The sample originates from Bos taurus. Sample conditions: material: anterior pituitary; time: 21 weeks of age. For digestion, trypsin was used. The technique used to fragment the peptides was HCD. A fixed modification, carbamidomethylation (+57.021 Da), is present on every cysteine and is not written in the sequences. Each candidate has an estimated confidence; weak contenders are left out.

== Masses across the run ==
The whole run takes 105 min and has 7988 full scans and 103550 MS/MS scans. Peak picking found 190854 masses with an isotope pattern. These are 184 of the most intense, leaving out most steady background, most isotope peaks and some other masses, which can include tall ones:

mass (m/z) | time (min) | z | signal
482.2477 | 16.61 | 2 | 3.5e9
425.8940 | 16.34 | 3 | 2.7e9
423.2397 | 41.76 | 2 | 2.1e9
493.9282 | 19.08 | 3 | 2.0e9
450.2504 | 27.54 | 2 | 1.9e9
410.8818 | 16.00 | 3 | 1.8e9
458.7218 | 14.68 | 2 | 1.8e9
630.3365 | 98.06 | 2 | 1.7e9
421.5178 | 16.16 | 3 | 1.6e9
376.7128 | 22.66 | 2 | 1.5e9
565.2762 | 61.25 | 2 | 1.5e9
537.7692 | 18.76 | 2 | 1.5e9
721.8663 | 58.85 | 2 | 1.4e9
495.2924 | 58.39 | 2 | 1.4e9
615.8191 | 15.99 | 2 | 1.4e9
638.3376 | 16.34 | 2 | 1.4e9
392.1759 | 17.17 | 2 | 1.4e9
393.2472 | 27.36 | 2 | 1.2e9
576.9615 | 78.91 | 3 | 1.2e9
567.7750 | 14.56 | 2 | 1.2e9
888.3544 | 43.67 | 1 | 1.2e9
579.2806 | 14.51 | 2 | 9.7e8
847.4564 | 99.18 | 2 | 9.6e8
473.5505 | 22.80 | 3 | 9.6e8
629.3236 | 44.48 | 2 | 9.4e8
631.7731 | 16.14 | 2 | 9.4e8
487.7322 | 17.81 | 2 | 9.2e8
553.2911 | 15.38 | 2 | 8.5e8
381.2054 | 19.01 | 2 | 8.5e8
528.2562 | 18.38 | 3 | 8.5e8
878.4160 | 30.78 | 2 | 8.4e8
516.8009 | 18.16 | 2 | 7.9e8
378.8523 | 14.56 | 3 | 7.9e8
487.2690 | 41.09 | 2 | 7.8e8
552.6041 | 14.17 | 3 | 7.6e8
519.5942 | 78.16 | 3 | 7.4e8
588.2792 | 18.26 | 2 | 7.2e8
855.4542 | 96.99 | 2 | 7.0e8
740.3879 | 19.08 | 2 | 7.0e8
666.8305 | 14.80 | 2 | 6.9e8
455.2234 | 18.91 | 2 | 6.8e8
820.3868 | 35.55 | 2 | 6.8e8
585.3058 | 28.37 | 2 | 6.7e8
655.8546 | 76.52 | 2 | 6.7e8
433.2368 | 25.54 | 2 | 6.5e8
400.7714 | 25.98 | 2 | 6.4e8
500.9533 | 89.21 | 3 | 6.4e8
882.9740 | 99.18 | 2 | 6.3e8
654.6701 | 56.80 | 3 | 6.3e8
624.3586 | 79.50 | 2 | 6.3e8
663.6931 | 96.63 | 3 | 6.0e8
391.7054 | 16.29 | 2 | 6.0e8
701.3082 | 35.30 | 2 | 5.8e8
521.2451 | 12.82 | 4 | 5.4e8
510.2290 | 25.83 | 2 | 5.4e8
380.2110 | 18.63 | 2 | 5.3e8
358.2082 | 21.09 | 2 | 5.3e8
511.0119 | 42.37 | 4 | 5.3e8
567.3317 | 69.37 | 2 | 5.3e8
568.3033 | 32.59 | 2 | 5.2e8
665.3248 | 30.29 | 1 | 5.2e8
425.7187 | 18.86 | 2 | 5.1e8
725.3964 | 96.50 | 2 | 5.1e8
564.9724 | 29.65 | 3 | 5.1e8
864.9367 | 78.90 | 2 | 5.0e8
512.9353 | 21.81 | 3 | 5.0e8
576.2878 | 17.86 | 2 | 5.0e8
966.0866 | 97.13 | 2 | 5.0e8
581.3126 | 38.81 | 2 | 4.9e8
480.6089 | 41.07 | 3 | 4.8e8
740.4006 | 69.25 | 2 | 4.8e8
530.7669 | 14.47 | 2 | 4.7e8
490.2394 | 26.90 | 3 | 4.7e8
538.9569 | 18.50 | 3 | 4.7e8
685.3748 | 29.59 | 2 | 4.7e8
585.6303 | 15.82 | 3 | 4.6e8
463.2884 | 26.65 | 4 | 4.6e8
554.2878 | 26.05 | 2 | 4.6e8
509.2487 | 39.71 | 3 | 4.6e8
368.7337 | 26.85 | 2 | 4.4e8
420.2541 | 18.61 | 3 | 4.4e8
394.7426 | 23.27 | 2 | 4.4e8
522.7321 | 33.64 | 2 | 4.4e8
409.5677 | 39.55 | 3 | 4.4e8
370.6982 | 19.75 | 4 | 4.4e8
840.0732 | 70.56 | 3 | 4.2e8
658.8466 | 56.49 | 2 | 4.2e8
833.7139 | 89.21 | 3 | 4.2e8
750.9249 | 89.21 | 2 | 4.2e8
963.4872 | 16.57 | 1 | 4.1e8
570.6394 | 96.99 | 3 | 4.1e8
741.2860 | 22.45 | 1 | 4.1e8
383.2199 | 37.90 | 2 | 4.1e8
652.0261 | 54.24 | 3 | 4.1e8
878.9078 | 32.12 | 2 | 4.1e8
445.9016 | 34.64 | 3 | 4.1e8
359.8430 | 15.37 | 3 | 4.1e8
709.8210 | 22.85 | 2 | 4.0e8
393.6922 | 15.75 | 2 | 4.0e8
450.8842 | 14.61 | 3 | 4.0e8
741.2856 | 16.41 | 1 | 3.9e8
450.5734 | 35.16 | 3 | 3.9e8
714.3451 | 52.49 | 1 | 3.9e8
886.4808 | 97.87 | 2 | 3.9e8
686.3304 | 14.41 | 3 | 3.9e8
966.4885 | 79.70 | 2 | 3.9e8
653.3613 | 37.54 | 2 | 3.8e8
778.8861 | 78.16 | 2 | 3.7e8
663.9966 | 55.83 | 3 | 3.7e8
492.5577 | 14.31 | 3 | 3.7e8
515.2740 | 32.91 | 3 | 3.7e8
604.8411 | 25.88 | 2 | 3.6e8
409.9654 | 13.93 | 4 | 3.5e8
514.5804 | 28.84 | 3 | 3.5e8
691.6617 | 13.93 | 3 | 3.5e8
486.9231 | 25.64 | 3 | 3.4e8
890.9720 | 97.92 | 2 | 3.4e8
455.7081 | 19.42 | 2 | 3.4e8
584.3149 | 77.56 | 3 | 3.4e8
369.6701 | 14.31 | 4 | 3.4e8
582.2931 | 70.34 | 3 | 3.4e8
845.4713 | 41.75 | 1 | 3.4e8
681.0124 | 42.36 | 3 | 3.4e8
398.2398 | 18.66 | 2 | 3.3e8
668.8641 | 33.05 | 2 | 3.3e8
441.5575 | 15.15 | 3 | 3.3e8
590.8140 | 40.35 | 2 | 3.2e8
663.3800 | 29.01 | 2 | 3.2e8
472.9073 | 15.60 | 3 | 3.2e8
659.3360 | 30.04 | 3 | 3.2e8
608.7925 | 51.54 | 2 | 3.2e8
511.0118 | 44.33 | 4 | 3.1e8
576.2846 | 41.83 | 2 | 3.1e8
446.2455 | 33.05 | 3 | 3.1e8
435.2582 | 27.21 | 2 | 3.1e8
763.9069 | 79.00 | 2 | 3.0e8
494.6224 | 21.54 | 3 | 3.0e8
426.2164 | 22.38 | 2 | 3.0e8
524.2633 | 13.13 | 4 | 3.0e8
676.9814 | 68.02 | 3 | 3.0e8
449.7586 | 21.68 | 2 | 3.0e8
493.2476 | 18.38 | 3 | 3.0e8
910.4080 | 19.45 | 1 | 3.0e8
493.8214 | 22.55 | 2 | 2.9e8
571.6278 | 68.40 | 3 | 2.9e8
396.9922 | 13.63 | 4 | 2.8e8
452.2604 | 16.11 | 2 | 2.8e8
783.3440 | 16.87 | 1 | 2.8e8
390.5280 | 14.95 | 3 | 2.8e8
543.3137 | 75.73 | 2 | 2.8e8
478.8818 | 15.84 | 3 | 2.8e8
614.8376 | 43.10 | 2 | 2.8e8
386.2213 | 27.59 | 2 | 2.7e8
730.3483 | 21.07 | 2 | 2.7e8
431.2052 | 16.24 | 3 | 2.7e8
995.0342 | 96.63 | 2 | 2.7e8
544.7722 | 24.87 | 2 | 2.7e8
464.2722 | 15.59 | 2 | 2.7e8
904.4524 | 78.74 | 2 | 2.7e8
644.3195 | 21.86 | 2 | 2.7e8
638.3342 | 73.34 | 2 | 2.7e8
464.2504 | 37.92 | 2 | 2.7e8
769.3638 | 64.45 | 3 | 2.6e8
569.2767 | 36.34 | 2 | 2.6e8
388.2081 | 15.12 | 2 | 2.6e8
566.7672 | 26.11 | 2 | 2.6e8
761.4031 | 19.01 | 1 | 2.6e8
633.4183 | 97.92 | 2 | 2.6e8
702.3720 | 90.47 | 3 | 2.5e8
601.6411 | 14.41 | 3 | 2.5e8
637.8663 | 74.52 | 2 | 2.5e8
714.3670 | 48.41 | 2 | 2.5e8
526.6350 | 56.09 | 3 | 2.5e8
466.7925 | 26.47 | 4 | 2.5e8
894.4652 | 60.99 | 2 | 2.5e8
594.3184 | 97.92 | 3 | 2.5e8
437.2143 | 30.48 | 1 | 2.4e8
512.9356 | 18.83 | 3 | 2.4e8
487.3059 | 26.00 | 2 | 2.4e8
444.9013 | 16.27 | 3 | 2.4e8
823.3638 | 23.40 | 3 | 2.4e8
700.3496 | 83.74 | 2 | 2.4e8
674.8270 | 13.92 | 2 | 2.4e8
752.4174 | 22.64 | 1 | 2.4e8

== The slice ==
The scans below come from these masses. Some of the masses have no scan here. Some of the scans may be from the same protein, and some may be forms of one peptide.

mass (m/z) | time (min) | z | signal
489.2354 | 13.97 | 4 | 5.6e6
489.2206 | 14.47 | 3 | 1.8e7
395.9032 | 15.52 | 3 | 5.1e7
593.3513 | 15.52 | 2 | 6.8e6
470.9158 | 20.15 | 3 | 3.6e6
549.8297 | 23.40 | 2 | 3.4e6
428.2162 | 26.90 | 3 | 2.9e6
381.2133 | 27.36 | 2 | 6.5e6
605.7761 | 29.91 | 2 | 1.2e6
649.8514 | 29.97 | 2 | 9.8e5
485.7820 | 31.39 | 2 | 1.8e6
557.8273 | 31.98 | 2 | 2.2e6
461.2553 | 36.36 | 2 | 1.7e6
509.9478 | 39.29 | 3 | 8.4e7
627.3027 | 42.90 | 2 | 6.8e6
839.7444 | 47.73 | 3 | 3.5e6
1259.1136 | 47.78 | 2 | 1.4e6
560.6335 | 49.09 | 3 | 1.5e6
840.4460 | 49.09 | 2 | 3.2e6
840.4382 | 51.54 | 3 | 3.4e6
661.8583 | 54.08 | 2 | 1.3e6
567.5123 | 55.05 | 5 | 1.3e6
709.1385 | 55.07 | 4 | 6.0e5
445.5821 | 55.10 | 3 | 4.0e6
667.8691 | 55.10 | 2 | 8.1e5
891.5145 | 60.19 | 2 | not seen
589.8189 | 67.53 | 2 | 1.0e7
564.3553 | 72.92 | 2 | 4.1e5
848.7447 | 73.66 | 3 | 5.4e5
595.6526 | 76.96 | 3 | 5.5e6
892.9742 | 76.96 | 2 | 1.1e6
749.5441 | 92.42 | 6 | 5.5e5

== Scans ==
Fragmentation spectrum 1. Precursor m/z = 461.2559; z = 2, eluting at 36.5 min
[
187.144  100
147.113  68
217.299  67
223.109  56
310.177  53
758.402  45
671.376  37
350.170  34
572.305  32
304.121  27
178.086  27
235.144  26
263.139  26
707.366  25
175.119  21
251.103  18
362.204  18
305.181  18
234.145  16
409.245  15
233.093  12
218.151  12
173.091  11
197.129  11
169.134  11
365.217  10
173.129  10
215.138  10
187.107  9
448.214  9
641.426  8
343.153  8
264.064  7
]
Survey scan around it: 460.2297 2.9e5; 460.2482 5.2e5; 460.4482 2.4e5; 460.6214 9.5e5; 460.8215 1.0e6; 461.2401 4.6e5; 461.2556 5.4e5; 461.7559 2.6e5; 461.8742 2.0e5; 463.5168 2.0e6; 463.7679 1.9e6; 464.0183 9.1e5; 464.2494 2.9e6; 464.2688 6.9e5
Candidate sequences:
- TINVEFAK (0.50)
From: RNA-binding protein 10 (RBM10, A0A3Q1NN09), if the peptide is right
Fragment annotation: [(147.113, "y_1+"), (187.144, "a_2+"), (197.129, "b_2-H2O+"), (215.138, "b_2+"), (218.151, "y_2+"), (365.217, "y_3+"), (707.366, "y_6+")]

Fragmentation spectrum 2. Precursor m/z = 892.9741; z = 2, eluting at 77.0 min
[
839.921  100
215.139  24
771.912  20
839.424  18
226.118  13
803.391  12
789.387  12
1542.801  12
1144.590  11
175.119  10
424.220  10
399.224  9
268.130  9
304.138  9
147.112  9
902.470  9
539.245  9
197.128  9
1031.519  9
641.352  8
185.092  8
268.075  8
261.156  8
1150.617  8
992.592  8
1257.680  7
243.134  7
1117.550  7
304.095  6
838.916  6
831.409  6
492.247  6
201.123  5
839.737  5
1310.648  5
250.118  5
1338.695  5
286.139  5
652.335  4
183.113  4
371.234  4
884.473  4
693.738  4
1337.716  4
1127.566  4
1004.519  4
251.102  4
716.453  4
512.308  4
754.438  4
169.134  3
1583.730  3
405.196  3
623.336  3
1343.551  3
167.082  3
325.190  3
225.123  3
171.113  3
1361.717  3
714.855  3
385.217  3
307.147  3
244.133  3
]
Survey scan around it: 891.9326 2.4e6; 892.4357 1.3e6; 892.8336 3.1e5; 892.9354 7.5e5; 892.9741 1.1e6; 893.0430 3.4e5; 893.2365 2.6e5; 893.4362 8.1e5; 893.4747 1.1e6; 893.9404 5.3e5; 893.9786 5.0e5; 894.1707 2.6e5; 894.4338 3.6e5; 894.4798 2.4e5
Candidate sequences:
- ELPSTLLELHLDYNK (0.99)
From: Asporin (ASPN, Q3ZBN5)
Fragment annotation: [(147.112, "y_1+"), (215.139, "a_2+"), (225.123, "b_2-H2O+"), (243.134, "b_2+"), (244.133, "y_2-NH3+"), (261.156, "y_2+"), (268.130, "internal PST-H2O"), (286.139, "internal PST"), (399.224, "internal LPST"), (424.220, "y_3+"), (512.308, "internal PSTLL"), (539.245, "y_4+"), (623.336, "b_6-H2O+"), (641.352, "b_6+"), (652.335, "y_5+"), (754.438, "b_7+"), (771.912, "y_13++"), (789.387, "y_6+"), (884.473, "p-NH3++"), (902.470, "y_7+"), (1031.519, "y_8+"), (1127.566, "y_9-NH3+"), (1144.590, "y_9+"), (1257.680, "y_10+"), (1361.717, "b_12+"), (1542.801, "y_13+")]

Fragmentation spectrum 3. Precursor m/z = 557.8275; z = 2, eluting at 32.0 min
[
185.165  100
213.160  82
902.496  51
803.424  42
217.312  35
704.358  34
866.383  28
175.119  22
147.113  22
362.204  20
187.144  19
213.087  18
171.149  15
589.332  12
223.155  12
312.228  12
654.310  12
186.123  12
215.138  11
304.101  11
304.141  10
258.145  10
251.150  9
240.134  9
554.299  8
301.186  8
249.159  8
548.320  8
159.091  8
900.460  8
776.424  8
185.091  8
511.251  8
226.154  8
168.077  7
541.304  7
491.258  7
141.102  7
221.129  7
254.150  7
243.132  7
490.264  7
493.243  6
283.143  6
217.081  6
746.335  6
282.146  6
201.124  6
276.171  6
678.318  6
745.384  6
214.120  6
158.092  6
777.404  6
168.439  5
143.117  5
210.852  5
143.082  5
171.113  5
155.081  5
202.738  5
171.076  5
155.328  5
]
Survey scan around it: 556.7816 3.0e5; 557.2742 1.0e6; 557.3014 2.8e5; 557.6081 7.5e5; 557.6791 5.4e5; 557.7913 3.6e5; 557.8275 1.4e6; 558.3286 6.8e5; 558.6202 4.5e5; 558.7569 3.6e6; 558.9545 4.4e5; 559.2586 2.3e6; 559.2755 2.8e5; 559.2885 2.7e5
Candidate sequences:
- VLVVDVQSQK (0.99)
From: Follistatin-related protein 5 (FSTL5, G3N1L7)
Fragment annotation: [(147.113, "y_1+"), (185.165, "a_2+"), (213.160, "b_2+"), (258.145, "y_2-NH3+"), (312.228, "b_3+"), (362.204, "y_3+"), (490.264, "y_4+"), (589.332, "y_5+"), (704.358, "y_6+"), (803.424, "y_7+"), (902.496, "y_8+")]

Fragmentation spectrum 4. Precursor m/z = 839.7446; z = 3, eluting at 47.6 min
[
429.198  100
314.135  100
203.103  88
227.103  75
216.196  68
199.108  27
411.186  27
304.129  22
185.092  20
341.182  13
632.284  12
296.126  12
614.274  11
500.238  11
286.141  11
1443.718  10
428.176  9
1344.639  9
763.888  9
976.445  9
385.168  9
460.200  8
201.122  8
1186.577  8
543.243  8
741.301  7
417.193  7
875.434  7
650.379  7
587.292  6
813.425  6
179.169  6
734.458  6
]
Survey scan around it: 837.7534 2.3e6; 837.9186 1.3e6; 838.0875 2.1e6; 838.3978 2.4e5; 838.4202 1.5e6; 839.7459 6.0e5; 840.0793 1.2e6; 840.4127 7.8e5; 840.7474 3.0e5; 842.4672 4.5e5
Candidate sequences:
- VSDSATASEKPISAVTVTDASAPESP (0.90)
From: Golgi reassembly stacking protein 2 (GORASP2, A0A3Q1MS08)
Fragment annotation: [(185.092, "y_2-H2O+"), (199.108, "internal PE-CO"), (201.122, "internal IS"), (203.103, "y_2+"), (227.103, "internal PE"), (314.135, "y_3-H2O+"), (385.168, "internal SAPE"), (411.186, "y_4-H2O+"), (417.193, "internal TVTD"), (429.198, "y_4+"), (460.200, "b_5+"), (500.238, "y_5+"), (543.243, "b_6-H2O+"), (614.274, "b_7-H2O+"), (632.284, "b_7+"), (763.888, "b_16-H2O++"), (813.425, "b_17-H2O++"), (976.445, "b_10+"), (1186.577, "b_12+"), (1344.639, "b_14+"), (1443.718, "b_15+")]

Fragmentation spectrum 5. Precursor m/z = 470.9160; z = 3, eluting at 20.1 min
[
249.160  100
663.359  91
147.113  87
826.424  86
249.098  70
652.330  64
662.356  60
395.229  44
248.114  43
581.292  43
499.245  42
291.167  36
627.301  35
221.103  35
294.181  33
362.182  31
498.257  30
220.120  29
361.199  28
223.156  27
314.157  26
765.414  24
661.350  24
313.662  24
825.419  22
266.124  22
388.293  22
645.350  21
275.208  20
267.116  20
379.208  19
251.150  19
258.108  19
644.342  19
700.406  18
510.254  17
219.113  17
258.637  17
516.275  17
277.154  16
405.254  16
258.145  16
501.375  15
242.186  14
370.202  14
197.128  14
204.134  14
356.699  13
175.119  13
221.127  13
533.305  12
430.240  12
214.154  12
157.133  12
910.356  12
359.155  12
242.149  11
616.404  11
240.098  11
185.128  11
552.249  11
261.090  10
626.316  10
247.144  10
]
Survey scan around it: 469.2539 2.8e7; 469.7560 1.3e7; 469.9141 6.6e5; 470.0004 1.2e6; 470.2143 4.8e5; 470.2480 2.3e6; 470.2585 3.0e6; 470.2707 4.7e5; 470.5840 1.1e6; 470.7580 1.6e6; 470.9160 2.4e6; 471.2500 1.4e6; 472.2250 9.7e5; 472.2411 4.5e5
Candidate sequences:
- KYMEENDLLKK (0.90)
From: B-cell receptor-associated protein (BCAP31, Q5E9F1)
Fragment annotation: [(147.113, "y_1+"), (275.208, "y_2+"), (388.293, "y_3+"), (501.375, "y_4+"), (552.249, "b_4+"), (616.404, "y_5+"), (910.356, "b_7+")]

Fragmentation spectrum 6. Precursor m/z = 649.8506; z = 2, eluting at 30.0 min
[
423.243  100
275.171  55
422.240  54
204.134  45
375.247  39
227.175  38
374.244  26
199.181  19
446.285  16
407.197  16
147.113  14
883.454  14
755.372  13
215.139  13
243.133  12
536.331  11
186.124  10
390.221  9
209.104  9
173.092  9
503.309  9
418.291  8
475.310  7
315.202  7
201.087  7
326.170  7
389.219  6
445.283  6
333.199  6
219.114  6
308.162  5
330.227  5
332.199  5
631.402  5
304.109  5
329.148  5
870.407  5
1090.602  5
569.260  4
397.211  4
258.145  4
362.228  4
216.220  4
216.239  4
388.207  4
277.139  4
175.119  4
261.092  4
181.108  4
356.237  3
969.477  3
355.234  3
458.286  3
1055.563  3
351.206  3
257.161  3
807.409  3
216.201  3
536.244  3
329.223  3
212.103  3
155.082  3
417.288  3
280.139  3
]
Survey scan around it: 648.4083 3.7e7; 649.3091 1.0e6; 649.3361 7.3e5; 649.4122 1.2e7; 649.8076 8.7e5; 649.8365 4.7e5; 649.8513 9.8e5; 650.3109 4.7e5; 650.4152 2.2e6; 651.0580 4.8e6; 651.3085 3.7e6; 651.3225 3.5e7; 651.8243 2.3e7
Candidate sequences:
- HAALVSELETTK (0.90)
From: Microtubule-associated protein (MAP2, F1MEW3)
Fragment annotation: [(147.113, "y_1+"), (181.108, "a_2+"), (209.104, "b_2+"), (280.139, "b_3+"), (807.409, "y_7+"), (1090.602, "y_10+")]

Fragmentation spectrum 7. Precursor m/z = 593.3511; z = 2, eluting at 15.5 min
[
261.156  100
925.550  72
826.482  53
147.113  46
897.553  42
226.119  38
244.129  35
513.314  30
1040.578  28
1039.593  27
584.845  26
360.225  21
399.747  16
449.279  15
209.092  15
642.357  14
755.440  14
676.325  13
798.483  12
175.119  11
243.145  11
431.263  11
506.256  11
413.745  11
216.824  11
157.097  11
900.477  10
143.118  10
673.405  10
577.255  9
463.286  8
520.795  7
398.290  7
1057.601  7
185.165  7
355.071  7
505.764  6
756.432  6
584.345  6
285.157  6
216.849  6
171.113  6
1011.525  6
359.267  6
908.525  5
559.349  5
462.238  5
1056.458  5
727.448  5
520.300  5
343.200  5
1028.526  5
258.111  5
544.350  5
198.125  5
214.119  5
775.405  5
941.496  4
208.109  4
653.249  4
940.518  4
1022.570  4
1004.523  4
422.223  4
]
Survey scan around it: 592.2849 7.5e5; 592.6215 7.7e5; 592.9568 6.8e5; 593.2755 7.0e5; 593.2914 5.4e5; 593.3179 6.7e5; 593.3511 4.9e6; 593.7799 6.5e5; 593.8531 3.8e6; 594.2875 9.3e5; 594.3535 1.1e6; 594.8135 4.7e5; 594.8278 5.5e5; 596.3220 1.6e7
Candidate sequences:
- RLKDELAVNK (0.99)
From: B-cell receptor-associated protein (BCAP31, Q5E9F1)
Fragment annotation: [(143.118, "internal AV-CO"), (147.113, "y_1+"), (171.113, "internal AV"), (214.119, "internal VN"), (243.145, "y_2-H2O+"), (244.129, "y_2-NH3+"), (261.156, "y_2+"), (285.157, "internal AVN"), (343.200, "y_3-NH3+"), (360.225, "y_3+"), (398.290, "b_3+"), (413.745, "b_7++"), (431.263, "y_4+"), (463.286, "b_8++"), (513.314, "b_4+"), (520.300, "b_9++"), (544.350, "y_5+"), (584.345, "p-H2O++"), (584.845, "p-NH3++"), (642.357, "b_5+"), (727.448, "a_6+"), (755.440, "b_6+"), (798.483, "a_7+"), (826.482, "b_7+"), (897.553, "a_8+"), (908.525, "b_8-NH3+"), (925.550, "b_8+"), (1022.570, "b_9-NH3+"), (1039.593, "b_9+")]

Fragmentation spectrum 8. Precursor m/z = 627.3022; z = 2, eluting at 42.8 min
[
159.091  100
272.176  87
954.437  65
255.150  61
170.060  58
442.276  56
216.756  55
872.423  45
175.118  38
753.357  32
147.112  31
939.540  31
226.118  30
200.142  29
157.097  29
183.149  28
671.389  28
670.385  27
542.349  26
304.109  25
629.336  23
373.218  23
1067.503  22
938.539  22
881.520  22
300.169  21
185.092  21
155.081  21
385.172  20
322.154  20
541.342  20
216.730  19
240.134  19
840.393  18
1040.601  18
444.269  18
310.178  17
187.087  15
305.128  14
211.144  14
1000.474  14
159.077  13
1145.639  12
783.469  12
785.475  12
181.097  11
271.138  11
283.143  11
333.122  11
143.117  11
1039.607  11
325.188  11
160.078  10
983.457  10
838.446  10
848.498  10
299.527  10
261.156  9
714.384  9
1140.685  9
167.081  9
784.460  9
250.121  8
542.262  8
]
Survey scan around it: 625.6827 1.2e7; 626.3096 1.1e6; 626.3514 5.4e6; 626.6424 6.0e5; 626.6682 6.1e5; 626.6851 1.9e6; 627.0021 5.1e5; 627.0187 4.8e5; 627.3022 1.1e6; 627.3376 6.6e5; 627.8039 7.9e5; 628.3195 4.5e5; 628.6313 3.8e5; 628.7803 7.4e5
Candidate sequences:
- WLNSPNTYMK (0.99)
From: Adducin 3 (ADD3, A0A3Q1NDE1)
Fragment annotation: [(147.112, "y_1+"), (159.091, "Imm-W"), (272.176, "a_2+"), (300.169, "b_2+"), (542.262, "y_4+"), (753.357, "y_6+"), (840.393, "y_7+"), (954.437, "y_8+"), (1067.503, "y_9+")]

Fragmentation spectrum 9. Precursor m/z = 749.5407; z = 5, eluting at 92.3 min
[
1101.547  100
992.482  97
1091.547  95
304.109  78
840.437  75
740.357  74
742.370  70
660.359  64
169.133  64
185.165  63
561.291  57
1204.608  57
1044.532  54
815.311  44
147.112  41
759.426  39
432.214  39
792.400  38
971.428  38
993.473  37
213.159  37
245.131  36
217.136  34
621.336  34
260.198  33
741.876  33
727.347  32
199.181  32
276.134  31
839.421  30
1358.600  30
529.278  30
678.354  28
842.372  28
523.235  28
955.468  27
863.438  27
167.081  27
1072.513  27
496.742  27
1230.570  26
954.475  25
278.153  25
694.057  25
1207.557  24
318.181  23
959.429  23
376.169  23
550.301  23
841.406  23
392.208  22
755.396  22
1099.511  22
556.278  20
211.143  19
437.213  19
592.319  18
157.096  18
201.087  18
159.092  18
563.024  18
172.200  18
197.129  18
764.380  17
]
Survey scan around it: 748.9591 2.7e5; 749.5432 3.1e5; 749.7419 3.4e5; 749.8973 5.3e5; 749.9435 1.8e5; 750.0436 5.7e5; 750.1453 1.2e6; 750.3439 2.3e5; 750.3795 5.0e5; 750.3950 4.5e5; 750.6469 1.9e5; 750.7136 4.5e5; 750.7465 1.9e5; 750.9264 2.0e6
Candidate sequences: no confident match

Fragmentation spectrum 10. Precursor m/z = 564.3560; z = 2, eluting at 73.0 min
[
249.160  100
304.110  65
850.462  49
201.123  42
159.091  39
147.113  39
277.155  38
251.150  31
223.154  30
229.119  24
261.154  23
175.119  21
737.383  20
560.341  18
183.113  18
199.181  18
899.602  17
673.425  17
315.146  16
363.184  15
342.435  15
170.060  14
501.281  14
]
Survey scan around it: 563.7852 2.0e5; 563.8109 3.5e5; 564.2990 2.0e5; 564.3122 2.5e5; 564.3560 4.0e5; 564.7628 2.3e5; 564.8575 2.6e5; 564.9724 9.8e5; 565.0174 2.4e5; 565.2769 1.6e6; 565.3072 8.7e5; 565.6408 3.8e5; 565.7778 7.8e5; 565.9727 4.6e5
Candidate sequences:
- EVLLILSVNK (0.99)
From: Endoglin (ENG, A0AAF6DM78)
Fragment annotation: [(147.113, "y_1+"), (201.123, "a_2+"), (229.119, "b_2+"), (261.154, "y_2+"), (560.341, "y_5+"), (673.425, "y_6+"), (899.602, "y_8+")]

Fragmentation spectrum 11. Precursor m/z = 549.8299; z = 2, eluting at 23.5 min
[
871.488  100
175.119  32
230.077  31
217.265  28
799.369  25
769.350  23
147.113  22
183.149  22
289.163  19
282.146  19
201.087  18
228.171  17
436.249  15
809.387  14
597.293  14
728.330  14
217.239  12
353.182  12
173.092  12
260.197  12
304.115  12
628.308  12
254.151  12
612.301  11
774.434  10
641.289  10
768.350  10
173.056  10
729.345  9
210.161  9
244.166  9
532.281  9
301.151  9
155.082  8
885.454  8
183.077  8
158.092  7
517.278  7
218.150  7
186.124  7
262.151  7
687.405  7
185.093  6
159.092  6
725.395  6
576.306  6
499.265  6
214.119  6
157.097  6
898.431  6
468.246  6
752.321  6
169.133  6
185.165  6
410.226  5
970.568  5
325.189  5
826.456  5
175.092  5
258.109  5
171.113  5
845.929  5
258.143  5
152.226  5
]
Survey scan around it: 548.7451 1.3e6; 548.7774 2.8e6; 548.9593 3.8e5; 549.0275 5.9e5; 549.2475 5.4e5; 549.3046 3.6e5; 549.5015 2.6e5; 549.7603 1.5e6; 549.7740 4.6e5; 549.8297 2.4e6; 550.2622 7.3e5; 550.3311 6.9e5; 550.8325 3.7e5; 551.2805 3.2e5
Candidate sequences:
- KVPSGLQELK (0.99)
From: Asporin (ASPN, Q3ZBN5)
Fragment annotation: [(147.113, "y_1+"), (210.161, "b_2-H2O+"), (228.171, "b_2+"), (258.143, "internal SGL"), (260.197, "y_2+"), (436.249, "y_8++"), (612.301, "internal PSGLQE"), (687.405, "y_6+"), (774.434, "y_7+"), (871.488, "y_8+")]
Likely also present: EAVAMESYAK (2+), giving b_2+ 201.087, y_2+ 218.150, y_4+ 468.246, y_5+ 597.293, y_6+ 728.330, y_7+ 799.369, y_8+ 898.431

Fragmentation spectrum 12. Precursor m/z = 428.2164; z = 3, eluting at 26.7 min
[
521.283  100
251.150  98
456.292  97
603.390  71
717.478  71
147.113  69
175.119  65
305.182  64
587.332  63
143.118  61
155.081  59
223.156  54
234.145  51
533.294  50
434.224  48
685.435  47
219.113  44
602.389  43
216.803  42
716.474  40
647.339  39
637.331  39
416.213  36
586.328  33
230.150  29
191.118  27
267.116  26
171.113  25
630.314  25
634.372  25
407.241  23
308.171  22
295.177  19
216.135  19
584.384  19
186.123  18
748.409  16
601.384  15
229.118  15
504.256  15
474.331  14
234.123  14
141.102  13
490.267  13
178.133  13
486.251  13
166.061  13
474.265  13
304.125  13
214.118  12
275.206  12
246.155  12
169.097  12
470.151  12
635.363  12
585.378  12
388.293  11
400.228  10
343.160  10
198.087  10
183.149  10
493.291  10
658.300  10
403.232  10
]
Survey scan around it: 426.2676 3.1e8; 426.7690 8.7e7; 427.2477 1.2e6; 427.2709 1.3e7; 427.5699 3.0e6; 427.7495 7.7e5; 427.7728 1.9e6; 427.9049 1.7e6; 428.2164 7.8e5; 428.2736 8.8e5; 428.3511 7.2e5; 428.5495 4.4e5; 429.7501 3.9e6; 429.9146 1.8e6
Candidate sequences: unidentified

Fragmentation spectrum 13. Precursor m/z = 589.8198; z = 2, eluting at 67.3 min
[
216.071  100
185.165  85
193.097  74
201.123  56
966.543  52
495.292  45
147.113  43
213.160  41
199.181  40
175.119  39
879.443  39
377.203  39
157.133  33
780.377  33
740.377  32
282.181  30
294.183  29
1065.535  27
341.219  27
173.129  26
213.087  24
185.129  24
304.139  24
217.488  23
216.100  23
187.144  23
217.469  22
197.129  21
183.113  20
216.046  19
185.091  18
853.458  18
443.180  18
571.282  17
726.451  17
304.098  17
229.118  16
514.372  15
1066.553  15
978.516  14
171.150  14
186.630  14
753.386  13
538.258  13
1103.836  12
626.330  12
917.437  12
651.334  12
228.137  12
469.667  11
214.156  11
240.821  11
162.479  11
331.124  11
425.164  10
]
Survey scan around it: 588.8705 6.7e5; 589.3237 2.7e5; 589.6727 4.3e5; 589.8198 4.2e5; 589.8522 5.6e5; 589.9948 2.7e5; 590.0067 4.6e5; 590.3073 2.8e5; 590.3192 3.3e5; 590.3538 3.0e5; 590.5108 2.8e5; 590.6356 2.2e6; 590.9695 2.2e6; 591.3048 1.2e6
Candidate sequences:
- ISVVELEDFK (0.99)
From: Asporin (ASPN, Q3ZBN5)
Fragment annotation: [(147.113, "y_1+"), (173.129, "a_2+"), (183.113, "b_2-H2O+"), (201.123, "b_2+"), (282.181, "b_3-H2O+"), (294.183, "y_2+"), (538.258, "y_4+"), (651.334, "y_5+"), (780.377, "y_6+"), (879.443, "y_7+"), (978.516, "y_8+"), (1065.535, "y_9+")]
Likely also present: LVLLNMPGPPK (2+), giving b_2+ 213.160, y_3+ 341.219, y_5+ 495.292, y_6+ 626.330, y_7+ 740.377, y_8+ 853.458, y_9+ 966.543

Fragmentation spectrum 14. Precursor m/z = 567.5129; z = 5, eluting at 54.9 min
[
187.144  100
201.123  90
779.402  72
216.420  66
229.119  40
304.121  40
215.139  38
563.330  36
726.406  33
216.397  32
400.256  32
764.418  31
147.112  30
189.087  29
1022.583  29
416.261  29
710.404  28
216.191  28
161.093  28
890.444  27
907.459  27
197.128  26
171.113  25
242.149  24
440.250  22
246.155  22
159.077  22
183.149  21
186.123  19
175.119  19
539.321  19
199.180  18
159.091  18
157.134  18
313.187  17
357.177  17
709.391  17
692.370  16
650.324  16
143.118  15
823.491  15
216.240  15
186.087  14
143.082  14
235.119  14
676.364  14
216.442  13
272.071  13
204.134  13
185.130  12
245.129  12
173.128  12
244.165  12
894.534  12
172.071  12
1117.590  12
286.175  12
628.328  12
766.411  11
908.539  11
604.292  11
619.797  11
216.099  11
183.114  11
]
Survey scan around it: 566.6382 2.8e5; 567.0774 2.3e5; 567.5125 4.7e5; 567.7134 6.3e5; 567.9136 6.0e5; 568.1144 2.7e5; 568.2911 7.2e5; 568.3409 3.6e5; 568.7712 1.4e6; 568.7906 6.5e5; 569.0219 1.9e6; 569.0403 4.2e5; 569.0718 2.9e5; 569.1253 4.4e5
Candidate sequences:
- TSPTLQVITLASGNVPHHTIHTQPVGK (0.90)
From: Follistatin-related protein 5 (FSTL5, G3N1L7)
Fragment annotation: [(147.112, "y_1+"), (161.093, "a_2+"), (186.123, "y_2-H2O+"), (189.087, "b_2+"), (204.134, "y_2+"), (286.175, "y_3-NH3+"), (400.256, "y_4+"), (440.250, "y_8++"), (628.328, "b_6+"), (676.364, "y_12++"), (709.391, "b_7-H2O+"), (766.411, "y_7+")]
Likely also present: DLQSEFGIAR (2+), giving y_1+ 175.119, b_2+ 229.119, y_2+ 246.155, b_3+ 357.177, y_4+ 416.261, y_5+ 563.330, y_6+ 692.370, y_7+ 779.402, y_8+ 907.459

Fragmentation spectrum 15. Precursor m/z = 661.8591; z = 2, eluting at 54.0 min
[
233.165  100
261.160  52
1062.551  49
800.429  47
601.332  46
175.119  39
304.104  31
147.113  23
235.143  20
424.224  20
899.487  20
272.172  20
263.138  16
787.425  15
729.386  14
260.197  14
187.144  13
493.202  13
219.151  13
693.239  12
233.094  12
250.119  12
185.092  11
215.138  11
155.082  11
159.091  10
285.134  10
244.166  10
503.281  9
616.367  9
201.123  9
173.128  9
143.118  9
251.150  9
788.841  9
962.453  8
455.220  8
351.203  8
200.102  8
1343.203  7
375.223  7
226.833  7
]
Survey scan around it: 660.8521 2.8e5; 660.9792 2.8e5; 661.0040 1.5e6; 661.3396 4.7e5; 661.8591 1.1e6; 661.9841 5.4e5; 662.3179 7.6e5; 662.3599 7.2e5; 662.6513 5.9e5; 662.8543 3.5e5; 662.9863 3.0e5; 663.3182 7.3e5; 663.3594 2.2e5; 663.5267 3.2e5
Candidate sequences:
- FIYVAQPTLDR (0.99)
From: Follistatin-related protein 5 (FSTL5, G3N1L7)
Fragment annotation: [(175.119, "y_1+"), (187.144, "internal TL-CO"), (200.102, "internal AQ"), (215.138, "internal TL"), (233.165, "a_2+"), (235.143, "internal YV-CO"), (261.160, "b_2+"), (263.138, "internal YV"), (424.224, "b_3+"), (601.332, "y_5+"), (729.386, "y_6+"), (800.429, "y_7+"), (899.487, "y_8+"), (1062.551, "y_9+")]
Likely also present: LFFHCSQYNGNLQDLK (3+), giving y_1+ 147.113, y_2+ 260.197, y_3+ 375.223, y_4+ 503.281, y_5+ 616.367, y_7+ 787.425

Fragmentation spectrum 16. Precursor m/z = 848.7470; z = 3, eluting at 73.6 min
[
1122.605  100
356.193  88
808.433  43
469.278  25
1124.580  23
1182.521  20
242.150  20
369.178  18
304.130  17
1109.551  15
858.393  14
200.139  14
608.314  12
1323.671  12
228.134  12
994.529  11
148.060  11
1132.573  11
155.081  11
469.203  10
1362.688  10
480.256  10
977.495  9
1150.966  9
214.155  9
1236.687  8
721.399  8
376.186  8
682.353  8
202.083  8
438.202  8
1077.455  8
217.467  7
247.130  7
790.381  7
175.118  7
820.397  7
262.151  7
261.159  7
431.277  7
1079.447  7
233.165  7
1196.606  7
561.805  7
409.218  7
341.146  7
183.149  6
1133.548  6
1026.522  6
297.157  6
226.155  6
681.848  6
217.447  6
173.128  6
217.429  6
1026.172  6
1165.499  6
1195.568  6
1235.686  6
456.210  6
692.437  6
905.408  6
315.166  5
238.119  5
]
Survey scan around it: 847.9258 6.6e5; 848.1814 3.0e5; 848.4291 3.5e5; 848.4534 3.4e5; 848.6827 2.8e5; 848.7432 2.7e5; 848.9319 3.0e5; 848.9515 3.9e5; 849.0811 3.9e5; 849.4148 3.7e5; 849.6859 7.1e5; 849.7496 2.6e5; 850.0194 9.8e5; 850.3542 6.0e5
Candidate sequences:
- GDPAGAGPETSLEPGVDSVSLQAFSR (0.90)
From: RNA-binding protein 10 (RBM10, A0A3Q1NN09)
Fragment annotation: [(175.118, "y_1+"), (262.151, "y_2+"), (297.157, "internal PAGA"), (341.146, "b_4+"), (369.178, "internal PGVD"), (409.218, "y_3+"), (456.210, "internal PGVDS"), (469.203, "b_6+"), (480.256, "y_4+"), (608.314, "y_5+"), (681.848, "y_13++"), (682.353, "y_13++ M+1"), (721.399, "y_6+"), (808.433, "y_7+"), (977.495, "y_9-NH3+"), (994.529, "y_9+"), (1109.551, "y_10+"), (1182.521, "b_13+"), (1362.688, "y_13+")]

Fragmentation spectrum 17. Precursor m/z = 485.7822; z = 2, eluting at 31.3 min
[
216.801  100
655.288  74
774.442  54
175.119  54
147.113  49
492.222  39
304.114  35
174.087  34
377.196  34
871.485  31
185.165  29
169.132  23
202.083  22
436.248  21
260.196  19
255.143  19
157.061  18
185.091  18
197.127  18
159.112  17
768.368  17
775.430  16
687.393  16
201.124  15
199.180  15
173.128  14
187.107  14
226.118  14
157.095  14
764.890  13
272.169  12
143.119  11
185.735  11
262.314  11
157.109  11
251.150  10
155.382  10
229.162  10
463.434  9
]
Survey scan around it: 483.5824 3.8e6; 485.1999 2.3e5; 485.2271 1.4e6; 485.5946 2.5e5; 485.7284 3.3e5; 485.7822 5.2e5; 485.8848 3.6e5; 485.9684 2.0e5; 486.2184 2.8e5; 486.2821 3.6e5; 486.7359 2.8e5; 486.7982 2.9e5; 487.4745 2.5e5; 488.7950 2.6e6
Compared with scan 11, the neutral mass is about 128.10 Da lighter. The peaks in common include that scan's y_1+, y_2+, y_6+, y_7+, y_8+ and y_8++.
Candidate sequences:
- VPSGLQELK (0.98)
From: Asporin (ASPN, Q3ZBN5)
Fragment annotation: [(147.113, "y_1+"), (169.132, "a_2+"), (197.127, "b_2+"), (260.196, "y_2+"), (436.248, "y_8++"), (687.393, "y_6+"), (774.442, "y_7+"), (871.485, "y_8+")]
Likely also present: NSLYDMAR (2+), giving y_1+ 175.119, b_2+ 202.083, y_3+ 377.196, y_4+ 492.222, y_5+ 655.288, y_6+ 768.368

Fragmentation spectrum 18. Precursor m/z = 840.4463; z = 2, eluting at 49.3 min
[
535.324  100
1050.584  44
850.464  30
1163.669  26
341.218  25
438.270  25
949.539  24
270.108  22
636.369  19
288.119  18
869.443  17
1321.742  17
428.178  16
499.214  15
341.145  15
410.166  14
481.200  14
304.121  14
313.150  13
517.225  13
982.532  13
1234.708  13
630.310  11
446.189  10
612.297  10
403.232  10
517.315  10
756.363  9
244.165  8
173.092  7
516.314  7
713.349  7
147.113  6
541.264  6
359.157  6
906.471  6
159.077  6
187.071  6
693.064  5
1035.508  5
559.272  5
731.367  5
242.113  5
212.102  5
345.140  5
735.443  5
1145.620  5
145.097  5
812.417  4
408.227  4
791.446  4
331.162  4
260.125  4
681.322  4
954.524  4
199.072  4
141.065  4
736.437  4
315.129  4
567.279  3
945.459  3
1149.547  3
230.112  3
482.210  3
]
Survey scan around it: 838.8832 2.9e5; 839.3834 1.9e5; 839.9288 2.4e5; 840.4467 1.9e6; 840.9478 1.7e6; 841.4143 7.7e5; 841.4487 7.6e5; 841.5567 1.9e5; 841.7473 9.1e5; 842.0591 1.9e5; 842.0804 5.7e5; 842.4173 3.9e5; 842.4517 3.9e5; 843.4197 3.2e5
Candidate sequences:
- ADTASALTVDVTPPPPK (0.99)
From: Golgi reassembly stacking protein 2 (GORASP2, A0A3Q1MS08)
Fragment annotation: [(145.097, "internal TA-CO"), (147.113, "y_1+"), (159.077, "a_2+"), (173.092, "internal TA"), (187.071, "b_2+"), (212.102, "internal ASA-H2O"), (230.112, "internal ASA"), (244.165, "y_2+"), (260.125, "a_3+"), (270.108, "b_3-H2O+"), (288.119, "b_3+"), (331.162, "a_4+"), (341.145, "b_4-H2O+"), (341.218, "y_3+"), (359.157, "b_4+"), (428.178, "b_5-H2O+"), (438.270, "y_4+"), (446.189, "b_5+"), (499.214, "b_6-H2O+"), (517.225, "b_6+"), (535.324, "y_5+"), (612.297, "b_7-H2O+"), (630.310, "b_7+"), (636.369, "y_6+"), (713.349, "b_8-H2O+"), (731.367, "b_8+"), (735.443, "y_7+"), (812.417, "b_9-H2O+"), (850.464, "y_8+"), (945.459, "b_10+"), (949.539, "y_9+"), (1050.584, "y_10+"), (1163.669, "y_11+"), (1234.708, "y_12+"), (1321.742, "y_13+")]
Likely also present: TSRPENAIIYNNNEDFQIGQAK (3+), giving y_4+ 403.232, y_5+ 516.314, b_7+ 756.363, y_7+ 791.446, b_8+ 869.443, y_8+ 906.471, b_9+ 982.532, y_9+ 1035.508, y_10+ 1149.547

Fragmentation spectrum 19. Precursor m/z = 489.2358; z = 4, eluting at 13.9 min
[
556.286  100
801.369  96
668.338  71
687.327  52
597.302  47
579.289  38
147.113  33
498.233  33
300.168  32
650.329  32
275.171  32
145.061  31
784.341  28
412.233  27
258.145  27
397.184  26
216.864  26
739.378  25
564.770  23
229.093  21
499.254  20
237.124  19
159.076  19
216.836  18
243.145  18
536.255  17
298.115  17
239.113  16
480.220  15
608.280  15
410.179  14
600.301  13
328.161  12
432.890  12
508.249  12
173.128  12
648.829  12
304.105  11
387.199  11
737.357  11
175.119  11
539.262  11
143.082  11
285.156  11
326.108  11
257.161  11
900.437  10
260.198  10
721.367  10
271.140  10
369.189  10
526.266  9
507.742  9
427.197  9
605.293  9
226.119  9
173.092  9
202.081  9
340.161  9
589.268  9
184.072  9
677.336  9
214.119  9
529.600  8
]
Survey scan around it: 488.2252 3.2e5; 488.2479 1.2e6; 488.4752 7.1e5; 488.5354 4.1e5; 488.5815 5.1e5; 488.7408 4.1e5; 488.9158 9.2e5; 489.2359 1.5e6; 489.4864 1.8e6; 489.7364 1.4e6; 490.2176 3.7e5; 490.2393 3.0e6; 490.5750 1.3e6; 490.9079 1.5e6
Candidate sequences:
- ASTHTVAASGGGGVNMGSHQK (0.99)
From: Adducin 3 (ADD3, A0A3Q1NDE1)
Fragment annotation: [(143.082, "internal AA"), (145.061, "internal SG"), (147.113, "y_1+"), (159.076, "b_2+"), (184.072, "internal SGG-H2O"), (202.081, "internal SGG"), (214.119, "internal VN"), (229.093, "internal GGGG"), (239.113, "internal TH"), (257.161, "y_2-H2O+"), (258.145, "y_2-NH3+"), (271.140, "internal GVN"), (275.171, "y_2+"), (328.161, "internal GGVN"), (340.161, "internal THT"), (369.189, "a_4+"), (397.184, "b_4+"), (410.179, "internal GSHQ"), (412.233, "y_3+"), (427.197, "internal STHT"), (480.220, "b_5-H2O+"), (498.233, "b_5+"), (507.742, "y_10++"), (536.255, "y_11++"), (539.262, "y_5-NH3+"), (556.286, "y_5+"), (564.770, "y_12++"), (579.289, "b_6-H2O+"), (597.302, "b_6+"), (608.280, "y_13++"), (650.329, "b_7-H2O+"), (668.338, "b_7+"), (687.327, "y_6+"), (721.367, "b_8-H2O+"), (739.378, "b_8+"), (784.341, "y_7-NH3+"), (801.369, "y_7+"), (900.437, "y_8+")]

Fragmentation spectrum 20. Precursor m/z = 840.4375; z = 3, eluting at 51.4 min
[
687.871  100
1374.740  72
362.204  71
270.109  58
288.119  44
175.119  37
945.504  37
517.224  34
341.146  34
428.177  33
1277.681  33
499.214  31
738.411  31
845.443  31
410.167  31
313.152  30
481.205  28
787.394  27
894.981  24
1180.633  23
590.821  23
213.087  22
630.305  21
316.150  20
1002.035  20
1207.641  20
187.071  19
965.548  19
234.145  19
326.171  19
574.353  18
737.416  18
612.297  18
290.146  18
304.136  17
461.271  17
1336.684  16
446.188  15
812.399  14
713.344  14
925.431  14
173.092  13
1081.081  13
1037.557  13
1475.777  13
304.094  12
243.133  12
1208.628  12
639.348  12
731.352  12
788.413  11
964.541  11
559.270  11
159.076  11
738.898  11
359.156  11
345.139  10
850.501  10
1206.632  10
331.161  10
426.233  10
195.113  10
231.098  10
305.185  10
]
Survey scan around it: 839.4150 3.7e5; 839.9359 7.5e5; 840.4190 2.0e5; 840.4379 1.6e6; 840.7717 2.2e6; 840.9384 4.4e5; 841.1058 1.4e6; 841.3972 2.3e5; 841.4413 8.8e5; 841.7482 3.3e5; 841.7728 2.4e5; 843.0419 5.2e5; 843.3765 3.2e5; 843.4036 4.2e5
Compared with scan 18, this peptide measures about 839.41 Da heavier. Shared peaks include scan 18's b_2+, b_3+, b_4+, b_5+, b_6+, b_7+ and b_8+. Shifted by that mass: that scan's y_3+ to 1180.633 (y_11+ here), y_4+ to 1277.681 (y_12+ here), y_5+ to 1374.740 (y_13+ here), y_6+ to 1475.777 (y_14+ here).
Candidate sequences:
- ADTASALTVDVTPPPPKAPATVEDR (0.99)
From: Golgi reassembly stacking protein 2 (GORASP2, A0A3Q1MS08)
Fragment annotation: [(159.076, "a_2+"), (173.092, "internal TA"), (175.119, "y_1+"), (187.071, "b_2+"), (195.113, "internal PP"), (270.109, "b_3-H2O+"), (288.119, "b_3+"), (290.146, "y_2+"), (316.150, "internal TVD"), (331.161, "a_4+"), (341.146, "b_4-H2O+"), (359.156, "b_4+"), (428.177, "b_5-H2O+"), (446.188, "b_5+"), (499.214, "b_6-H2O+"), (517.224, "b_6+"), (590.821, "y_11++"), (612.297, "b_7-H2O+"), (630.305, "b_7+"), (639.348, "y_12++"), (687.871, "y_13++"), (713.344, "b_8-H2O+"), (731.352, "b_8+"), (787.394, "y_7+"), (845.443, "y_16++"), (894.981, "y_17++"), (945.504, "y_18++"), (1002.035, "y_19++"), (1037.557, "y_20++"), (1081.081, "y_21++"), (1180.633, "y_11+"), (1277.681, "y_12+"), (1374.740, "y_13+"), (1475.777, "y_14+")]
Likely also present: ETLENQNLYLVGASK (2+), giving b_2+ 231.098, y_2+ 234.145, y_4+ 362.204, y_5+ 461.271, y_6+ 574.353, y_7+ 737.416, y_8+ 850.501, y_9+ 964.541

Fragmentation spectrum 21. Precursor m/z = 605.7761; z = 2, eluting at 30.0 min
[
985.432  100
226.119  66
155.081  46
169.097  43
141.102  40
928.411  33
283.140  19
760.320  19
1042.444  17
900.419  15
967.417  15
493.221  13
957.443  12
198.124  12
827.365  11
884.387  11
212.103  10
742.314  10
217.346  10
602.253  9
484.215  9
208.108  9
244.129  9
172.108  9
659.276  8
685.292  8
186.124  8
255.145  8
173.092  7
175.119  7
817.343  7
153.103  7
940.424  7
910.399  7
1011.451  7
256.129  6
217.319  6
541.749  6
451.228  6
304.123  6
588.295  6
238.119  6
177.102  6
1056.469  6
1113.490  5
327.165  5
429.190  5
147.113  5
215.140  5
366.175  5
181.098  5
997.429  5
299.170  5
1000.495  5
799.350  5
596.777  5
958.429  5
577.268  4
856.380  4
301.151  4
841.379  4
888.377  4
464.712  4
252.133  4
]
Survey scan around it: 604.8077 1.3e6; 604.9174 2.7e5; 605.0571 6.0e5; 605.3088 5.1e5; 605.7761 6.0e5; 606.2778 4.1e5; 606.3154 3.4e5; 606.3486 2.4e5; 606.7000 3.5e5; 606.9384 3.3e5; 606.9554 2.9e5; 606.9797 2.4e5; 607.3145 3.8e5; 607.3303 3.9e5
Candidate sequences:
- APSQESDSHPR (0.50)
From: RNA-binding protein 25 (RBM25, E1BHM5), if the peptide is right
Fragment annotation: [(141.102, "a_2+"), (169.097, "b_2+"), (175.119, "y_1+"), (238.119, "b_3-H2O+"), (255.145, "y_2-NH3+"), (256.129, "b_3+"), (366.175, "b_4-H2O+"), (827.365, "y_7+")]

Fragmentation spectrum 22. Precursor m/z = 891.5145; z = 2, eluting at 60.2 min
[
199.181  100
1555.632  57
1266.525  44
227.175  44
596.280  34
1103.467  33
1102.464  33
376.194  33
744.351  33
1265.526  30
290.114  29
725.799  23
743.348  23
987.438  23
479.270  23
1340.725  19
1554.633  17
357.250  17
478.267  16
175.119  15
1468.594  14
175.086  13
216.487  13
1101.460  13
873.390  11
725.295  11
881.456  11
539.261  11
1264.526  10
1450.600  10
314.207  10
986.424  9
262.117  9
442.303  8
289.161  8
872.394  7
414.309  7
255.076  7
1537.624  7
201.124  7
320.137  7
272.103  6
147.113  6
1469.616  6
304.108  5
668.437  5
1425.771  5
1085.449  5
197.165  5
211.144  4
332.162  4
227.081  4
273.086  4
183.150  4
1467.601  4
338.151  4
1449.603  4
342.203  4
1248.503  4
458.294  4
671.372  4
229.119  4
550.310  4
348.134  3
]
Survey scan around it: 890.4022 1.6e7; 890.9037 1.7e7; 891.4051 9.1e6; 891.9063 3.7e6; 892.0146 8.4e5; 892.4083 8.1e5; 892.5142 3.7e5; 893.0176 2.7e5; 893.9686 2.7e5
Candidate sequences:
- KISLPGQMTGTPITPLK (0.90)
From: Golgi reassembly stacking protein 2 (GORASP2, A0A3Q1MS08)
Fragment annotation: [(147.113, "y_1+"), (357.250, "y_3+"), (414.309, "a_4+"), (442.303, "b_4+"), (458.294, "y_4+"), (668.437, "y_6+"), (1340.725, "y_13+"), (1425.771, "b_14+")]
Likely also present: LISWYDNEYGYSNR (2+), giving y_1+ 175.119, b_2+ 227.175, y_2+ 289.161, b_3+ 314.207, y_3+ 376.194, y_4+ 539.261, y_5+ 596.280

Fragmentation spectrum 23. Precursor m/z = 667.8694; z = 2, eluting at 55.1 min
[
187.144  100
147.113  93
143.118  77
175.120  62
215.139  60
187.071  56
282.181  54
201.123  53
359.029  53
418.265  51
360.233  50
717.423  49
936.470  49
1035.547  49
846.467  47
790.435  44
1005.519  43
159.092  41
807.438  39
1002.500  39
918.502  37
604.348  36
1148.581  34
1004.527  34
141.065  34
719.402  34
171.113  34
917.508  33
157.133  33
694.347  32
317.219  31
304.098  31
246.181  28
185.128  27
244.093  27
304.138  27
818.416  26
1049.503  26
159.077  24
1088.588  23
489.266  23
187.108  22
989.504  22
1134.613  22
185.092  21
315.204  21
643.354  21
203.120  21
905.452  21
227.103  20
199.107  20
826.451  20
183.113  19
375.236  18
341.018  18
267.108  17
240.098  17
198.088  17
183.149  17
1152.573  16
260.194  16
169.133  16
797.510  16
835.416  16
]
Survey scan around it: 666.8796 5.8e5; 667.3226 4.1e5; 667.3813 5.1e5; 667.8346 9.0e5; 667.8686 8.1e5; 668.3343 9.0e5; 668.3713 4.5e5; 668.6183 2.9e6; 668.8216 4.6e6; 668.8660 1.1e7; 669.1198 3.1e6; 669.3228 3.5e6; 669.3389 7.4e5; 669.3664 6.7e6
Relative to scan 13, the neutral mass is about 156.10 Da heavier. Shared peaks include that scan's b_2+. Moved by the same mass: that scan's y_4+ to 694.347 (y_5+ here), y_5+ to 807.438 (y_6+ here), y_6+ to 936.470 (y_7+ here), y_7+ to 1035.547 (y_8+ here), y_8+ to 1134.613 (y_9+ here).
Candidate sequences:
- ISVVELEDFKR (0.99)
From: Asporin (ASPN, Q3ZBN5)
Fragment annotation: [(175.120, "y_1+"), (183.113, "b_2-H2O+"), (201.123, "b_2+"), (282.181, "b_3-H2O+"), (694.347, "y_5+"), (807.438, "y_6+"), (936.470, "y_7+"), (1035.547, "y_8+"), (1134.613, "y_9+")]
Likely also present: ADGSSAELWTGLK (2+), giving y_1+ 147.113, b_2+ 187.071, b_3+ 244.093, y_2+ 260.194, y_3+ 317.219, y_4+ 418.265, y_5+ 604.348, y_6+ 717.423, y_7+ 846.467, y_8+ 917.508

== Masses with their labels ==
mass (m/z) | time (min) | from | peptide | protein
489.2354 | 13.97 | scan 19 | ASTHTVAASGGGGVNMGSHQK | ADD3
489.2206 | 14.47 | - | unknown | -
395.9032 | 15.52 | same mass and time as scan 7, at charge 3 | RLKDELAVNK | BCAP31
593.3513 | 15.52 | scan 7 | RLKDELAVNK | BCAP31
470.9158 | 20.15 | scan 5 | KYMEENDLLKK | BCAP31
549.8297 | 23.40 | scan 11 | KVPSGLQELK | ASPN
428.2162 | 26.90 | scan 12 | unknown | -
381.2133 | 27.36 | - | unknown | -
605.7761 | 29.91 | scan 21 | APSQESDSHPR (only a guess) | RBM25, if the peptide is right
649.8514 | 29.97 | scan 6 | HAALVSELETTK | MAP2
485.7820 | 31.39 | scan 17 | VPSGLQELK | ASPN
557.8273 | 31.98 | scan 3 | VLVVDVQSQK | FSTL5
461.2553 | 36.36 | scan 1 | TINVEFAK (only a guess) | RBM10, if the peptide is right
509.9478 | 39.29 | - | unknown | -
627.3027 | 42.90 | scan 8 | WLNSPNTYMK | ADD3
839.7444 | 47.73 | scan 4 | VSDSATASEKPISAVTVTDASAPESP | GORASP2
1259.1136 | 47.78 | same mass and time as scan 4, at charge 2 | VSDSATASEKPISAVTVTDASAPESP | GORASP2
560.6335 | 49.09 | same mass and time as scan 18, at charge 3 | ADTASALTVDVTPPPPK | GORASP2
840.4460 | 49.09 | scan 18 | ADTASALTVDVTPPPPK | GORASP2
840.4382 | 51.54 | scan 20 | ADTASALTVDVTPPPPKAPATVEDR | GORASP2
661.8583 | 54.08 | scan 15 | FIYVAQPTLDR | FSTL5
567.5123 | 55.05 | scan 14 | TSPTLQVITLASGNVPHHTIHTQPVGK | FSTL5
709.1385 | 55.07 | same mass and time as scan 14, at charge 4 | TSPTLQVITLASGNVPHHTIHTQPVGK | FSTL5
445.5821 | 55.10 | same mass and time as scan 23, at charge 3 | ISVVELEDFKR | ASPN
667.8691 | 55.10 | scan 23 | ISVVELEDFKR | ASPN
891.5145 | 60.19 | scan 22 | KISLPGQMTGTPITPLK | GORASP2
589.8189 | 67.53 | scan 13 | ISVVELEDFK | ASPN
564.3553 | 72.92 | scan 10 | EVLLILSVNK | ENG
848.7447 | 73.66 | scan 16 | GDPAGAGPETSLEPGVDSVSLQAFSR | RBM10
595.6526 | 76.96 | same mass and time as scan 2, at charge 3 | ELPSTLLELHLDYNK | ASPN
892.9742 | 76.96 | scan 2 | ELPSTLLELHLDYNK | ASPN
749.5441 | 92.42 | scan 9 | unknown | -

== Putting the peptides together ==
- Scans 2, 11, 13, 17 and 23: 5 peptides of Asporin (ASPN, Q3ZBN5). These scans cover residues 228-253 and 293-302 of its 370 residues.
- Scans 3, 14 and 15: 3 peptides of Follistatin-related protein 5 (FSTL5, G3N1L7). These scans cover residues 513-533 and 567-593 of its 847 residues.
- Scans 4, 18, 20 and 22: 4 peptides of Golgi reassembly stacking protein 2 (GORASP2, A0A3Q1MS08). These scans cover residues 241-257 and 434-484 of its 484 residues.
- Scans 5 and 7: 2 peptides of B-cell receptor-associated protein (BCAP31, Q5E9F1). These scans cover residues 149-159 and 189-198 of its 245 residues.
- Scans 8 and 19: 2 peptides of Adducin 3 (ADD3, A0A3Q1NDE1). These scans cover residues 343-363 and 439-448 of its 706 residues.